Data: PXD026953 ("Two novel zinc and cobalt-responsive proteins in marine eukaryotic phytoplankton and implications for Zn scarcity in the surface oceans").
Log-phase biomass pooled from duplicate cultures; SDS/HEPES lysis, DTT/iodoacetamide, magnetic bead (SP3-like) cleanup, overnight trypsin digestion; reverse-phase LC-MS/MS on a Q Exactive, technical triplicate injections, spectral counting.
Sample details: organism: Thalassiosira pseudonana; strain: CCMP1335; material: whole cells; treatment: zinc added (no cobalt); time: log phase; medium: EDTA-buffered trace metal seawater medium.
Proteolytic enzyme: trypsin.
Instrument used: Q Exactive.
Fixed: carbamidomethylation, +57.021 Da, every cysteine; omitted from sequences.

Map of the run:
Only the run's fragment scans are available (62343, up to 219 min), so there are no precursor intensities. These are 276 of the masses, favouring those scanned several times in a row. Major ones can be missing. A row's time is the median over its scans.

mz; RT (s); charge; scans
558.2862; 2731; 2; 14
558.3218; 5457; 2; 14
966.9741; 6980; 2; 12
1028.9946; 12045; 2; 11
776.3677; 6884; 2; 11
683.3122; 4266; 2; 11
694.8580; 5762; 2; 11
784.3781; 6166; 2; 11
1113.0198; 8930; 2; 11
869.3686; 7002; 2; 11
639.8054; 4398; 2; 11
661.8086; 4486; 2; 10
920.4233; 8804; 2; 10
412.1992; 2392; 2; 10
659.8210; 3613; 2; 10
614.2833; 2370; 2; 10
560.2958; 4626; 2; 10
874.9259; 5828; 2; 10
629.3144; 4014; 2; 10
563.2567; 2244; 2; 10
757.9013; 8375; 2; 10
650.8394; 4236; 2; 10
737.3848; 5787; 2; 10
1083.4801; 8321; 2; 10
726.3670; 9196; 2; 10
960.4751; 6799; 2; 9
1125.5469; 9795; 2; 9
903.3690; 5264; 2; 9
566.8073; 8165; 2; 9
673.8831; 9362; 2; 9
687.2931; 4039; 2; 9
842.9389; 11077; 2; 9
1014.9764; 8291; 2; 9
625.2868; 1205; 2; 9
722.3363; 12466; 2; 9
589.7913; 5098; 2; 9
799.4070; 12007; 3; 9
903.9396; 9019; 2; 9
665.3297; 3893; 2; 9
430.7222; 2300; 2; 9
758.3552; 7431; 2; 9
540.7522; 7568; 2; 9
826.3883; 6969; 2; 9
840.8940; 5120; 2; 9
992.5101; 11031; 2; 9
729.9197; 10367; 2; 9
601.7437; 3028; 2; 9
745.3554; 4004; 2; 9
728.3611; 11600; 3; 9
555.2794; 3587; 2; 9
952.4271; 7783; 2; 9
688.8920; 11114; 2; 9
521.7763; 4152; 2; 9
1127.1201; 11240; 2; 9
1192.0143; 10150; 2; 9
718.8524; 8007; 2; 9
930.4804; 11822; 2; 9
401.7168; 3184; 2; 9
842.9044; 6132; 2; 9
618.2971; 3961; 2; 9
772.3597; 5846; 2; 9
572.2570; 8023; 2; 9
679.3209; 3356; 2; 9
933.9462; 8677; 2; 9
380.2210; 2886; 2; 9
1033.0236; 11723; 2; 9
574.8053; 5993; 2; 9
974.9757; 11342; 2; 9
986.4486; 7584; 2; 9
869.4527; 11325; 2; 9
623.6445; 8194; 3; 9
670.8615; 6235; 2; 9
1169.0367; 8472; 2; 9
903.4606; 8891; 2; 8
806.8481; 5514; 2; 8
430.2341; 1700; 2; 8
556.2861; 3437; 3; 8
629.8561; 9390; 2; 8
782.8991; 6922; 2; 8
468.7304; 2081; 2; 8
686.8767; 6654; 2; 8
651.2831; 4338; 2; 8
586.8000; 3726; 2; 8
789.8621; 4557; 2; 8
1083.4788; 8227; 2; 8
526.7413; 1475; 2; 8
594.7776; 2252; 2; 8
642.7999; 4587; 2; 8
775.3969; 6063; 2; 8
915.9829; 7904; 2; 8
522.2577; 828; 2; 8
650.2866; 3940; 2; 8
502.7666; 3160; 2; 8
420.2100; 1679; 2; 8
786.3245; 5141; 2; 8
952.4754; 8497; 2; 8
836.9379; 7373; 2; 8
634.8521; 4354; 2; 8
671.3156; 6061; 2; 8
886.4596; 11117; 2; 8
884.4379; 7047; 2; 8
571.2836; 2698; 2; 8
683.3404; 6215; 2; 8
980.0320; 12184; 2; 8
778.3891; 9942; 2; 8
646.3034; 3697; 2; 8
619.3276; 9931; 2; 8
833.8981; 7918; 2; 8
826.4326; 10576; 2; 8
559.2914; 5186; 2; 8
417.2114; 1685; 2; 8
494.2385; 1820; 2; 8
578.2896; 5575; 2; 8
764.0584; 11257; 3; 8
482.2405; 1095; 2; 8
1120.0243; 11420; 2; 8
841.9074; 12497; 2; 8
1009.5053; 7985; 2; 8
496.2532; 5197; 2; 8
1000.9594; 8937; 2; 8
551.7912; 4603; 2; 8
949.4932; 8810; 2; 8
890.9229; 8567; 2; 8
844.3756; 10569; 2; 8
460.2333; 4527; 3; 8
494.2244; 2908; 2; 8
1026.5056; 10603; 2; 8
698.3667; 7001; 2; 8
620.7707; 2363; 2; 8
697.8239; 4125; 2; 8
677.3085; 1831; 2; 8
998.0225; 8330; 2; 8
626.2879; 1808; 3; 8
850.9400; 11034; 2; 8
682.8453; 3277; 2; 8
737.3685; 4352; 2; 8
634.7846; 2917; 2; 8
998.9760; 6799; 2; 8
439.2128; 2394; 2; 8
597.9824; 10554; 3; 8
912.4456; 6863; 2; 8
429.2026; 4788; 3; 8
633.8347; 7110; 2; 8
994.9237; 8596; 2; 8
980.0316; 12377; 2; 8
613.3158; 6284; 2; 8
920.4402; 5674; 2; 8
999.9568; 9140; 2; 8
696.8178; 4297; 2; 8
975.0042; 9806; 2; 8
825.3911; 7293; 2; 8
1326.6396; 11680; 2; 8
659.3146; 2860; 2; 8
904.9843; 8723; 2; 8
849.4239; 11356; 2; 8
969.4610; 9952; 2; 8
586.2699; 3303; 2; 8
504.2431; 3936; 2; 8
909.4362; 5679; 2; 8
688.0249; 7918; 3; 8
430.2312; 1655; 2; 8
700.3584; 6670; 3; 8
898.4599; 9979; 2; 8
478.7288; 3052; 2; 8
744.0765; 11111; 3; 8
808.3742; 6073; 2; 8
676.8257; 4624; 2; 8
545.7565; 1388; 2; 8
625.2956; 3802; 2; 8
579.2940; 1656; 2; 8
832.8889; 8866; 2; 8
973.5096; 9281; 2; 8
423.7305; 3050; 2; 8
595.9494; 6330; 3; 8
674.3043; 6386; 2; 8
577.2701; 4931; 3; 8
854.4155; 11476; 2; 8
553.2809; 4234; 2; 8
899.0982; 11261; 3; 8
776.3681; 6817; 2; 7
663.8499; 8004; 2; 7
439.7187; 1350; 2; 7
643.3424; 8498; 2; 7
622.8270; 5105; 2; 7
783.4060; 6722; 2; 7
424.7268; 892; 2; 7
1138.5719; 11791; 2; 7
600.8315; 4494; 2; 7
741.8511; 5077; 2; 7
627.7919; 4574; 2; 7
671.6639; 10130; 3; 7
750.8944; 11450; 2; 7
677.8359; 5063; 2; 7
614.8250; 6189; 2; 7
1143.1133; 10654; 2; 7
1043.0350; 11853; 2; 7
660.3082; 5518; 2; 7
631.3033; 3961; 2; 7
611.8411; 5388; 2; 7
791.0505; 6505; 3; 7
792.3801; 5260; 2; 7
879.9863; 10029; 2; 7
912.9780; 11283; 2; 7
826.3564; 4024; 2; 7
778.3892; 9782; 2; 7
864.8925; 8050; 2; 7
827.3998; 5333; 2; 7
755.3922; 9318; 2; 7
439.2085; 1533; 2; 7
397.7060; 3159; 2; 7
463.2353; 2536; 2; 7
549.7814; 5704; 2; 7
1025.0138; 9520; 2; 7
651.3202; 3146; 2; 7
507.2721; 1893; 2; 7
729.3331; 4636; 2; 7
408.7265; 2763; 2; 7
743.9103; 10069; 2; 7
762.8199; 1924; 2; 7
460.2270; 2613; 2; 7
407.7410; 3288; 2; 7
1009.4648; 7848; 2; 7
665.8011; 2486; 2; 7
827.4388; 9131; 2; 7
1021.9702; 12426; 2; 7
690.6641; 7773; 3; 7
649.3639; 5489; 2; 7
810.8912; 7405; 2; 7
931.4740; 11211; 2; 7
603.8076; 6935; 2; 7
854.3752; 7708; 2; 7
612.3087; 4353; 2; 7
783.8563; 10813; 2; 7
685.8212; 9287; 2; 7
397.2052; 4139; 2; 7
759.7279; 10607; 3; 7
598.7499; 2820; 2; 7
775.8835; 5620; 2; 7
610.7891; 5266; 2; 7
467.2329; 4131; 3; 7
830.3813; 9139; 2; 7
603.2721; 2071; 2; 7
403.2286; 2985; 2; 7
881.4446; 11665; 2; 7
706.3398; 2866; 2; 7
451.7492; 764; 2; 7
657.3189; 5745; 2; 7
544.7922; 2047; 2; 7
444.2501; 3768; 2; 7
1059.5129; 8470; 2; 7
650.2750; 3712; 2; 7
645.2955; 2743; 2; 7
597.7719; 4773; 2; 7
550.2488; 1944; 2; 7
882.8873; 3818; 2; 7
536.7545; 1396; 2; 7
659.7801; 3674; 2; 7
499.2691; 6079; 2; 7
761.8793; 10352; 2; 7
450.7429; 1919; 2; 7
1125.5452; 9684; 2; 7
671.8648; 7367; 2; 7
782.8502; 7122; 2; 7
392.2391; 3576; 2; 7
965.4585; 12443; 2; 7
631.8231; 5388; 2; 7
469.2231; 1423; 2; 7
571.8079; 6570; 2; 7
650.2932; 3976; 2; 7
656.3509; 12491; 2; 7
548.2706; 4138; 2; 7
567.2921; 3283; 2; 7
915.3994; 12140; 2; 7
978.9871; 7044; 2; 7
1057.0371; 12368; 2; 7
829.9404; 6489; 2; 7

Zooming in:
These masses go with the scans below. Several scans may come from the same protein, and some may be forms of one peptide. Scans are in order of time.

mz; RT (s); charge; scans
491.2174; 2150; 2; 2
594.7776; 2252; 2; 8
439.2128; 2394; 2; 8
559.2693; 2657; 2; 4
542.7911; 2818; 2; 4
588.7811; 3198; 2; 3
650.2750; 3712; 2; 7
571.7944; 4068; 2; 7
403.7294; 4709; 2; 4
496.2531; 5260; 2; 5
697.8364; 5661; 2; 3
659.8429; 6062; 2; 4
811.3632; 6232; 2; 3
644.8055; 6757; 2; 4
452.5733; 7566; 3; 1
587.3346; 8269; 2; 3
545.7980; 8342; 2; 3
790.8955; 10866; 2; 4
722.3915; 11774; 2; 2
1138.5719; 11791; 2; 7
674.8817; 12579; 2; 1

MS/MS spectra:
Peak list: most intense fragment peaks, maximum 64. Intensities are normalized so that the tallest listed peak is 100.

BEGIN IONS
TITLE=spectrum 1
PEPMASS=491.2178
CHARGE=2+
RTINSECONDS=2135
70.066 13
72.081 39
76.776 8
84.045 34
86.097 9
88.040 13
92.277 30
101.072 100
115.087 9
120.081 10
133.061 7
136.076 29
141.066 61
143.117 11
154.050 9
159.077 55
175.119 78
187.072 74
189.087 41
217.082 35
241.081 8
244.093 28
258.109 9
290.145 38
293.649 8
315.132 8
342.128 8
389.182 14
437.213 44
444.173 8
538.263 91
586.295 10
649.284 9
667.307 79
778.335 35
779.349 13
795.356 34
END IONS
Fragment annotation:
imm. E-H2O	84.045
imm. D	88.040
imm. Q	101.072
imm. F	120.081
a2	159.077
y1	175.119
b2	187.072
int DQ	244.093
int QE	258.109
y2	290.145
b3	315.132
y6-H2O^2	389.182
y3	437.213
b4	444.173
y4	538.263
y5-H2O	649.284
y5	667.307
y6-NH3	778.335
y6	795.356
Putative peptide: ADQETFDR
Conf.: 99%
Source protein: Fucoxanthin chlorophyll a/c protein 6 (Lhcf6, B8BX92, Thalassiosira pseudonana)

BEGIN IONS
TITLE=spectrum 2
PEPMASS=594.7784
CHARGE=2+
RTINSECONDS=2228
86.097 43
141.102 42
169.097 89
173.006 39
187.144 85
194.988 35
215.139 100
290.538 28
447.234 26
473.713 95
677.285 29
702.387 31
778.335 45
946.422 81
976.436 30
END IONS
Fragment annotation:
imm. L/I	86.097
int PA-CO	141.102
int PA	169.097
a2	215.139
y4	447.234
y9^2	473.713
y6	677.285
y7	778.335
y9	946.422
Putative peptide: ELPATDDSNAR
Conf.: 90%
Source protein: 4-hydroxy-3-methylbut-2-en-1-yl diphosphate synthase (ferredoxin), chloroplastic (GcpE, B8C7D5, Thalassiosira pseudonana)

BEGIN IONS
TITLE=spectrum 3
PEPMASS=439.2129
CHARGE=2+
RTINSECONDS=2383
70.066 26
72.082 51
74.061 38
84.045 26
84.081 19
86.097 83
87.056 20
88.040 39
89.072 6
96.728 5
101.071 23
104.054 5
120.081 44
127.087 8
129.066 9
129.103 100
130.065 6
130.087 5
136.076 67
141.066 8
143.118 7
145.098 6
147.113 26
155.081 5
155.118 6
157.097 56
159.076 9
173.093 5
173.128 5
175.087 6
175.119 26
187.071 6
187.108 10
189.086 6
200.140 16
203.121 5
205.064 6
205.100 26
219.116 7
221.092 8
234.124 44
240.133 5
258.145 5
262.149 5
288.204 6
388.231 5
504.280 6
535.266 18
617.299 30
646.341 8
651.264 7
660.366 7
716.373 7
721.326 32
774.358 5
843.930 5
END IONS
Fragment annotation:
imm. V	72.082
imm. E-H2O	84.045
imm. L/I	86.097
a2	129.103
b2	157.097
y1	175.119
y2	262.149
y4	535.266
y6	721.326
Putative peptide: GVGECISR
Conf.: 90%
Source protein: Mitochondrial carrier protein (THAPS_16746, B5YM46, Thalassiosira pseudonana)

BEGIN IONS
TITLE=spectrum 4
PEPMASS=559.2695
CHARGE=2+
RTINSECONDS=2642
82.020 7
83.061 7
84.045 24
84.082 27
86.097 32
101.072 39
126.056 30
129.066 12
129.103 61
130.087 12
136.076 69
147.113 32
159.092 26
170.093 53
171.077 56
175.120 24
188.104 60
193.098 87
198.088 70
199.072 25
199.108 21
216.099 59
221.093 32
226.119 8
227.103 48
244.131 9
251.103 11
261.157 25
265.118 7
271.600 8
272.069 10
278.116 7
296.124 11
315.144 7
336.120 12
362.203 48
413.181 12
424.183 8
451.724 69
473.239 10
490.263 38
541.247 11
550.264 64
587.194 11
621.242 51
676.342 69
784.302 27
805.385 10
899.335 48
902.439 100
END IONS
Fragment annotation:
imm. E-H2O	84.045
imm. K-NH3	84.082
a1	101.072
y1-H2O	129.103
y1-NH3	130.087
y1	147.113
imm. W	159.092
a2	188.104
b2-H2O	198.088
b2-NH3	199.072
int PE-CO	199.108
b2	216.099
int PE	227.103
y2-NH3	244.131
y2	261.157
b3-NH3	296.124
int WQ	315.144
y3	362.203
int PEW	413.181
b4-H2O	424.183
y7^2	451.724
y4-NH3	473.239
y4	490.263
p-H2O^2	550.264
y5	676.342
y6	805.385
y7	902.439
Putative peptide: QSPEWQTNK
Conf.: 99%
Source protein: Fucoxanthin chlorophyll a/c protein 6 (Lhcf6, B8BX92, Thalassiosira pseudonana)

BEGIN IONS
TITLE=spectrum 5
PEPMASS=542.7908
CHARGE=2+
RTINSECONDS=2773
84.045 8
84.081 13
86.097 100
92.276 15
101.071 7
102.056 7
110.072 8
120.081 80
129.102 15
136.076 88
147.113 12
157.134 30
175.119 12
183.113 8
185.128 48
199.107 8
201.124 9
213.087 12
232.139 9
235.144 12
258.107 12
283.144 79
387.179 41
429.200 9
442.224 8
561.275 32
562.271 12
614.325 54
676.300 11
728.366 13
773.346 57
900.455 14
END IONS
Fragment annotation:
imm. E-H2O	84.045
imm. L/I	86.097
imm. E	102.056
a2	157.134
y1	175.119
b2	185.128
y6	614.325
y7	728.366
y9	900.455
Putative peptide: LAATNPEAAAR
Conf.: 90%
Source protein: 4-hydroxy-3-methylbut-2-en-1-yl diphosphate synthase (ferredoxin), chloroplastic (GcpE, B8C7D5, Thalassiosira pseudonana)

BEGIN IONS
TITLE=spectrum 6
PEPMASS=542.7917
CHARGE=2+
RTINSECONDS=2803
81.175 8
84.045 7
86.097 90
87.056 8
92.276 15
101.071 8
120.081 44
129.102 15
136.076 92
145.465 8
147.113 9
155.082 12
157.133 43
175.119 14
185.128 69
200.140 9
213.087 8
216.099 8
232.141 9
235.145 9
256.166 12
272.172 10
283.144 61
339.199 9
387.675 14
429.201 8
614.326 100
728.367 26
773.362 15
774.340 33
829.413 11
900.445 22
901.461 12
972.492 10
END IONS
The same precursor as scan 5. Recurring here: scan 5's b2, y1, y6, y7 and y9.
Fragment annotation:
imm. E-H2O	84.045
imm. L/I	86.097
imm. N	87.056
a2	157.133
y1	175.119
b2	185.128
int TN	216.099
b3	256.166
b4-H2O	339.199
y6	614.326
y7	728.367
y8	829.413
y9	900.445
Putative peptide: LAATNPEAAAR
Conf.: 99%
Source protein: 4-hydroxy-3-methylbut-2-en-1-yl diphosphate synthase (ferredoxin), chloroplastic (GcpE, B8C7D5, Thalassiosira pseudonana)

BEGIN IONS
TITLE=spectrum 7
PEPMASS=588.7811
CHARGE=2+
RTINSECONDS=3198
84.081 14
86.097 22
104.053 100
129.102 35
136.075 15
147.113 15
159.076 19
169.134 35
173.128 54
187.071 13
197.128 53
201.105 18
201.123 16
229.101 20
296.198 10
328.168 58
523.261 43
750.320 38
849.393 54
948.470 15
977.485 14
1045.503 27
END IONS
Fragment annotation:
imm. K-NH3	84.081
imm. M	104.053
y1-H2O	129.102
y1	147.113
int GT	159.076
int PV-CO	169.134
int PV	197.128
a2	201.105
b2	229.101
int PVV	296.198
b3	328.168
y10^2	523.261
y7	750.320
y8	849.393
y9	948.470
y10	1045.503
Putative peptide: MPVVDDGTSQK
Conf.: 99%
Source protein: ATP-dependent Clp protease proteolytic subunit (THAPSDRAFT_866, B8CGM1, Thalassiosira pseudonana)

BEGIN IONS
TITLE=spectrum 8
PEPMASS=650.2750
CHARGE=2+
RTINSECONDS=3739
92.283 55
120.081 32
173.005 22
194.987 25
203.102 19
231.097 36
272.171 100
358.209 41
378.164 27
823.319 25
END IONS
Fragment annotation:
imm. F	120.081
a2	203.102
b2	231.097
b3	378.164
y7	823.319
Putative peptide: TEFVSCPSCGR
Conf.: 90%
Source protein: 4-hydroxy-3-methylbut-2-en-1-yl diphosphate synthase (ferredoxin), chloroplastic (GcpE, B8C7D5, Thalassiosira pseudonana)

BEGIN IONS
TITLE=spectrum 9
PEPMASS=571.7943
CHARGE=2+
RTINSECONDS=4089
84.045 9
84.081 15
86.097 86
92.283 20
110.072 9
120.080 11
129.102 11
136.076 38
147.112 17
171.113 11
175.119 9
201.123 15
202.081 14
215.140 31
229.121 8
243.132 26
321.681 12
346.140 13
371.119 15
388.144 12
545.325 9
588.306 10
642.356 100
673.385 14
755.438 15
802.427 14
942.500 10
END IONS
Fragment annotation:
imm. E-H2O	84.045
imm. L/I	86.097
y1	175.119
b2	202.081
int EI-CO	215.140
int EI	243.132
y6^2	321.681
b4-NH3	371.119
b4	388.144
y6	642.356
y7	755.438
Putative peptide: SNGEIPEGAIR
Conf.: 90%
Source protein: 4-hydroxy-3-methylbut-2-en-1-yl diphosphate synthase (ferredoxin), chloroplastic (GcpE, B8C7D5, Thalassiosira pseudonana)

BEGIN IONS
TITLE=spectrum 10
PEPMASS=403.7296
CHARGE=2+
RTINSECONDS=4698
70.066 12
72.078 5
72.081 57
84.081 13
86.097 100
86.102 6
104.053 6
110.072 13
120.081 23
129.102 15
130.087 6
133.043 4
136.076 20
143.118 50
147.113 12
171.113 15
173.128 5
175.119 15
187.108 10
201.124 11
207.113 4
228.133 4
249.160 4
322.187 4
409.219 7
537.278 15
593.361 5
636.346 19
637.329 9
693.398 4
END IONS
Fragment annotation:
imm. V	72.081
imm. L/I	86.097
imm. F	120.081
a2	143.118
b2	171.113
y1	175.119
int VQ	228.133
y2	322.187
y3	409.219
y4	537.278
y5	636.346
Putative peptide: GIVQSFR
Conf.: 85%
Source protein: PsbP C-terminal domain-containing protein (THAPSDRAFT_2770, B8BVA7, Thalassiosira pseudonana)

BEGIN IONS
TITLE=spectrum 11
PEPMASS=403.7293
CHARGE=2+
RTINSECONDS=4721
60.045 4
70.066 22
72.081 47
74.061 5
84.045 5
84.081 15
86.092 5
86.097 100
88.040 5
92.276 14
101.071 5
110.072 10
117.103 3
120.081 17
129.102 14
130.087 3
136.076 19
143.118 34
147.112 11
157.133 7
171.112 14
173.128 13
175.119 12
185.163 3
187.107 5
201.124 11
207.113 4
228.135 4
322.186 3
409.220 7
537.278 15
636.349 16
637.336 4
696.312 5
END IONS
Same precursor as scan 10 and at about the same time. Recurring here: that scan's b2, y1, y2, y3, y4 and y5.
Fragment annotation:
imm. S	60.045
imm. V	72.081
imm. Q-NH3	84.045
imm. L/I	86.097
imm. Q	101.071
imm. F	120.081
a2	143.118
b2	171.112
y1	175.119
int VQ	228.135
y2	322.186
y3	409.220
y4	537.278
y5	636.349
Putative peptide: GIVQSFR
Conf.: 80%
Source protein: PsbP C-terminal domain-containing protein (THAPSDRAFT_2770, B8BVA7, Thalassiosira pseudonana), if the peptide is right

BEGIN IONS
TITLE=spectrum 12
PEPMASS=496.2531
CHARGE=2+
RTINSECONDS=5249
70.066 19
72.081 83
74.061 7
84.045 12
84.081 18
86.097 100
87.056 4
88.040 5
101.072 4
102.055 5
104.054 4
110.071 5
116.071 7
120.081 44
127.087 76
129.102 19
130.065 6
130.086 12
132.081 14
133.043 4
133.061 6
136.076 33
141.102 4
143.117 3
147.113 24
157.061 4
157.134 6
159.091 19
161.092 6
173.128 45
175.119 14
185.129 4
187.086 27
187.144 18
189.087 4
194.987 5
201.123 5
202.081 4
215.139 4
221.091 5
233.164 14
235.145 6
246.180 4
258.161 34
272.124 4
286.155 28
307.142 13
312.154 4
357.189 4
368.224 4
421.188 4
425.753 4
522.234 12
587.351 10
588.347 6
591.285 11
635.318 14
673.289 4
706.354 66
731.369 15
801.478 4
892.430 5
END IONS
Fragment annotation:
imm. V	72.081
imm. T	74.061
imm. K-NH3	84.081
imm. L/I	86.097
imm. N	87.056
y1-H2O	129.102
y1-NH3	130.086
imm. C(cam)	133.043
y1	147.113
int AL-CO	157.134
imm. W	159.091
int AL	185.129
int LT-CO	187.144
int LT	215.139
a2	258.161
b2	286.155
y2	307.142
b3	357.189
y3	421.188
y4	522.234
y5	635.318
y6	706.354
y7	892.430
Putative peptide: VWALTNCK
Conf.: 99%
Source protein: Guanine nucleotide binding protein beta subunit-like protein (THAPSDRAFT_26063, B8BQ72, Thalassiosira pseudonana)

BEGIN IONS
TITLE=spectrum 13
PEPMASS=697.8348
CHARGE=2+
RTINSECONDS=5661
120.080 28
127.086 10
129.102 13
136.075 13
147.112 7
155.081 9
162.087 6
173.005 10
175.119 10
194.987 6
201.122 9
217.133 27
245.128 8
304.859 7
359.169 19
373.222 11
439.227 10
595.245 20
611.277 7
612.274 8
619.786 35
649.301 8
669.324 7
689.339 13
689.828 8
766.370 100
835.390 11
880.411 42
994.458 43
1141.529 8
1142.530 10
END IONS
Fragment annotation:
imm. F	120.080
int GP-CO	127.086
a2	129.102
imm. Y	136.075
int GP	155.081
y1	175.119
int PF-CO	217.133
int PF	245.128
int PFN	359.169
y3	439.227
y10-NH3^2	611.277
b6-NH3	612.274
y10^2	619.786
y5	669.324
p-NH3^2	689.339
y6	766.370
y7	880.411
y8	994.458
y9	1141.529
y9 13C	1142.530
Putative peptide: VGPFNNPTETYR
Conf.: 99%
Source protein: Transmembrane 9 superfamily member (PHATRDRAFT_13662, B7G2V6, Phaeodactylum tricornutum)

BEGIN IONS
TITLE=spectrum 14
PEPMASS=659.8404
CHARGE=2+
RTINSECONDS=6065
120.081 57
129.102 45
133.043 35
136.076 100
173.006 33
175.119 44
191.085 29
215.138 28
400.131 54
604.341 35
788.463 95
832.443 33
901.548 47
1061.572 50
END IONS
Fragment annotation:
imm. C(cam)	133.043
y1	175.119
b3-H2O	400.131
y5	604.341
y7	788.463
y8	901.548
y9	1061.572
Putative peptide: EQCLALSTQLR
Conf.: 99%
Source protein: Photosystem I reaction center subunit II (psaD, A0T0T5, Thalassiosira pseudonana)

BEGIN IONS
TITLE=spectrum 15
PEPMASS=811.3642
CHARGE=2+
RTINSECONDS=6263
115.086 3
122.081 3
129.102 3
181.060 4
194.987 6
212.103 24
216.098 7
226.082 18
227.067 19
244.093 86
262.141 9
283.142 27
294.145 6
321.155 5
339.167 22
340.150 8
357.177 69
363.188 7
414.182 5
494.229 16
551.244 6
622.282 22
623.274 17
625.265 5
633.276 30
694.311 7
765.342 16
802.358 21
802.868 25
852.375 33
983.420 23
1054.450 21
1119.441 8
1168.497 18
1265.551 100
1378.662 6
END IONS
Fragment annotation:
y1-H2O	129.102
int PN	212.103
a2	216.098
b2-H2O	226.082
b2-NH3	227.067
b2	244.093
y2	262.141
int PNA	283.142
b3-H2O	339.167
b3-NH3	340.150
b3	357.177
y3	363.188
int PNAM	414.182
y4	494.229
b5-NH3	551.244
b6-NH3	622.282
y5	623.274
y12^2	633.276
y6	694.311
y7	765.342
p-H2O^2	802.358
y8	852.375
y9	983.420
y10	1054.450
y11	1168.497
y12	1265.551
Putative peptide: QDLPNAMSAAEMTDK
Conf.: 99%
Source protein: ADP-ribosylation factor (ARF3, B8BS84, Thalassiosira pseudonana)

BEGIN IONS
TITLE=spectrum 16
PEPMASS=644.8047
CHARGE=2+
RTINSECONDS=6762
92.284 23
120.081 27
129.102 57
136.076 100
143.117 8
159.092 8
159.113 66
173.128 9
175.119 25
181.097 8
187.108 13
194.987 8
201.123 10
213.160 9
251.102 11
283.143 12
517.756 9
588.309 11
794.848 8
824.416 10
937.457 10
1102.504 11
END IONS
Fragment annotation: nothing assigned
Putative peptide: no confident match

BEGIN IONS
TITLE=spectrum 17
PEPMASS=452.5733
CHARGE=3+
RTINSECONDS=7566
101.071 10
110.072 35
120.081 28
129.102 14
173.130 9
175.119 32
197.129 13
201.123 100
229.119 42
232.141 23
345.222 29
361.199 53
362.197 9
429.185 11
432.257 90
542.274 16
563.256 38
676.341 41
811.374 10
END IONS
Fragment annotation:
a2	101.071
imm. H	110.072
int IS-CO	173.130
y1	175.119
int IS	201.123
int DI	229.119
y2	232.141
y3	345.222
b4	429.185
y4	432.257
b5	542.274
b8	811.374
Putative peptide: AGYHLPGDISLGR
Conf.: 99%
Source protein: Fucoxanthin chlorophyll a/c protein 6 (Lhcf6, B8BX92, Thalassiosira pseudonana)

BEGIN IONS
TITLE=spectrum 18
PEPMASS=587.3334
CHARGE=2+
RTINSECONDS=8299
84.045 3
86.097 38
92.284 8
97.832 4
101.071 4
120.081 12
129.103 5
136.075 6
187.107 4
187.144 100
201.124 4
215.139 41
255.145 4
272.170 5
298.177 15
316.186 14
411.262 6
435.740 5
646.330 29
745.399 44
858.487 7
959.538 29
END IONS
Fragment annotation: nothing assigned
Putative peptide: not identified

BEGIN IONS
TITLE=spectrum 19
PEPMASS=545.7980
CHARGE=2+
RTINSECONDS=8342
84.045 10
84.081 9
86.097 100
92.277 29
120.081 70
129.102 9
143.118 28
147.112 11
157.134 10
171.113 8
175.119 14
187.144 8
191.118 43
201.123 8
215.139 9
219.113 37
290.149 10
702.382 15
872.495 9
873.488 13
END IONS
Fragment annotation:
imm. L/I	86.097
imm. F	120.081
int AV-CO	143.118
int AV	171.113
y1	175.119
a2	191.118
b2	219.113
b3	290.149
y6	702.382
y8	872.495
Putative peptide: AFAVADDILR
Conf.: 90%
Source protein: Plastid division protein FtsZ (THAPSDRAFT_270227, B8CB19, Thalassiosira pseudonana)

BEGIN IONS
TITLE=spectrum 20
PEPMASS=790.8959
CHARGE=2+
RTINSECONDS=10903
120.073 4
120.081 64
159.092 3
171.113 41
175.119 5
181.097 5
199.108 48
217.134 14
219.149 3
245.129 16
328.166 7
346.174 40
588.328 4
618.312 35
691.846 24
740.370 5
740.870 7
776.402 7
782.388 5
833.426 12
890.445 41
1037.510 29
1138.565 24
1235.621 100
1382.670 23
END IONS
Fragment annotation:
imm. F	120.081
imm. W	159.092
a2	171.113
y1	175.119
b2-H2O	181.097
b2	199.108
int PF-CO	217.134
int PF	245.129
b3-H2O	328.166
b3	346.174
y5	588.328
y12^2	618.312
y13^2	691.846
y14^2	740.370
y14^2 13C	740.870
y7	776.402
p-NH3^2	782.388
y8	833.426
y9	890.445
y10	1037.510
y11	1138.565
y12	1235.621
y13	1382.670
Putative peptide: TPFPTFGGSTGGWLR
Conf.: 99%
Source protein: Photosystem I reaction center subunit II (psaD, A0T0T5, Thalassiosira pseudonana)

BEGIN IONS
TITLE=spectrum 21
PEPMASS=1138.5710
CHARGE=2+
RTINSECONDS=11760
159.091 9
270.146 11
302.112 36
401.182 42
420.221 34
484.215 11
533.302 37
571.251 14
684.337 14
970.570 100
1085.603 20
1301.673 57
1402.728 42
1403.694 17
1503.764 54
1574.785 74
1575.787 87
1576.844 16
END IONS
Fragment annotation:
imm. W	159.091
b2	302.112
b3	401.182
y4	420.221
b4-H2O	484.215
y5	533.302
b5-H2O	571.251
b6-H2O	684.337
y9	970.570
y10	1085.603
y12	1301.673
y13	1402.728
y14	1503.764
y15	1574.785
y15 13C	1575.787
Putative peptide: DWVTSIATTSEDPNLILSASR
Conf.: 99%
Source protein: Guanine nucleotide binding protein beta subunit-like protein (THAPSDRAFT_26063, B8BQ72, Thalassiosira pseudonana)

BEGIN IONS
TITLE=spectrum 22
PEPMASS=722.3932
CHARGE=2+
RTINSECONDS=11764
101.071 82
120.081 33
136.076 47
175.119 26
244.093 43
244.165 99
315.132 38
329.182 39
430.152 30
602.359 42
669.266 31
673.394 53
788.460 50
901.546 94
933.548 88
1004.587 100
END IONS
Fragment annotation:
imm. Q	101.071
y1	175.119
b3	315.132
int QSL	329.182
b4	430.152
y5	602.359
y7	788.460
y8	901.546
Putative peptide: DAQDILSVVQSLR
Conf.: 99%
Source protein: Bifunctional aspartokinase/homoserine dehydrogenase (THAPS_29008, B5YNN0, Thalassiosira pseudonana)

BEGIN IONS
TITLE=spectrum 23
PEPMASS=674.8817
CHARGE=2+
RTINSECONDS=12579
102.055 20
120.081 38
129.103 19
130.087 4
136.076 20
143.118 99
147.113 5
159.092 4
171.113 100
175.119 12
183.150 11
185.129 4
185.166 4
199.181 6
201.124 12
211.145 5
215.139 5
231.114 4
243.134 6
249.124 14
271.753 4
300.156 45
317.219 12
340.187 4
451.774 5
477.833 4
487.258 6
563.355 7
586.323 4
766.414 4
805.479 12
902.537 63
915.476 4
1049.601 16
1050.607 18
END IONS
Fragment annotation:
imm. E	102.055
imm. F	120.081
y1-H2O	129.103
y1-NH3	130.087
a2	143.118
y1	147.113
b2	171.113
int PL-CO	183.150
int PL	211.145
int LE-CO	215.139
int LE	243.134
b3	300.156
y3	317.219
int PLE	340.187
y8^2	451.774
int LEFP	487.258
y5	563.355
int PLEFV	586.323
y7	805.479
y8	902.537
y9	1049.601
y9 13C	1050.607
Putative peptide: GLEFPLEFVGLK
Conf.: 99%
Source protein: Methyltransferase type 11 domain-containing protein (THAPSDRAFT_9855, B8CCH1, Thalassiosira pseudonana)

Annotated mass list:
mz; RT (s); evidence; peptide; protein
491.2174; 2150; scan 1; ADQETFDR; Lhcf6
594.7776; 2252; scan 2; ELPATDDSNAR; GcpE
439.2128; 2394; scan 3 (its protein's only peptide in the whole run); GVGECISR; Mitochondrial carrier protein (B5YM46) (rests on one peptide)
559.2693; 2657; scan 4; QSPEWQTNK; Lhcf6
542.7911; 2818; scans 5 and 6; LAATNPEAAAR; GcpE
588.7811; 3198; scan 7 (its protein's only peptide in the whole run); MPVVDDGTSQK; ATP-dependent Clp protease proteolytic subunit (B8CGM1) (rests on one peptide)
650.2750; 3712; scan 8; TEFVSCPSCGR; GcpE
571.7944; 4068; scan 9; SNGEIPEGAIR; GcpE
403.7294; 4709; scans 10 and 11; GIVQSFR; PsbP C-terminal domain-containing protein (B8BVA7)
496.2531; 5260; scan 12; VWALTNCK; Guanine nucleotide binding protein beta subunit-like protein (B8BQ72)
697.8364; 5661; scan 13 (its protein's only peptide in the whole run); VGPFNNPTETYR; Transmembrane 9 superfamily member (B7G2V6) (rests on one peptide)
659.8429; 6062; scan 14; EQCLALSTQLR; psaD
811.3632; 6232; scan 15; QDLPNAMSAAEMTDK; ARF3
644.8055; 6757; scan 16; not assigned; -
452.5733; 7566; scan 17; AGYHLPGDISLGR; Lhcf6
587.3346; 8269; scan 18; not assigned; -
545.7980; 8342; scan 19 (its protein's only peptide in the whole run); AFAVADDILR; Plastid division protein FtsZ (B8CB19) (rests on one peptide)
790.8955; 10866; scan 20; TPFPTFGGSTGGWLR; psaD
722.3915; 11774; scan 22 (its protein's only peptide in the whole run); DAQDILSVVQSLR; Bifunctional aspartokinase/homoserine dehydrogenase (B5YNN0) (rests on one peptide)
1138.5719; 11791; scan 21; DWVTSIATTSEDPNLILSASR; Guanine nucleotide binding protein beta subunit-like protein (B8BQ72)
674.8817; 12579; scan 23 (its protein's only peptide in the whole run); GLEFPLEFVGLK; Methyltransferase type 11 domain-containing protein (B8CCH1) (rests on one peptide)

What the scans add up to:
- Scans 1, 4 and 17: 3 peptides of Fucoxanthin chlorophyll a/c protein 6 (Lhcf6, B8BX92, Thalassiosira pseudonana). These scans cover residues 54-61, 85-97 and 159-167 of its 201 residues.
- Scans 2, 5, 6, 8 and 9: 4 peptides of 4-hydroxy-3-methylbut-2-en-1-yl diphosphate synthase (ferredoxin), chloroplastic (GcpE, B8C7D5, Thalassiosira pseudonana). These scans cover residues 297-307, 395-405, 445-455 and 577-587 of its 686 residues.
- Scans 12 and 21: 2 peptides of Guanine nucleotide binding protein beta subunit-like protein (THAPSDRAFT_26063, B8BQ72, Thalassiosira pseudonana). These scans cover residues 16-36 and 182-189 of its 326 residues.
- Scans 14 and 20: 2 peptides of Photosystem I reaction center subunit II (psaD, A0T0T5, Thalassiosira pseudonana). These scans cover residues 7-21 and 64-74 of its 139 residues.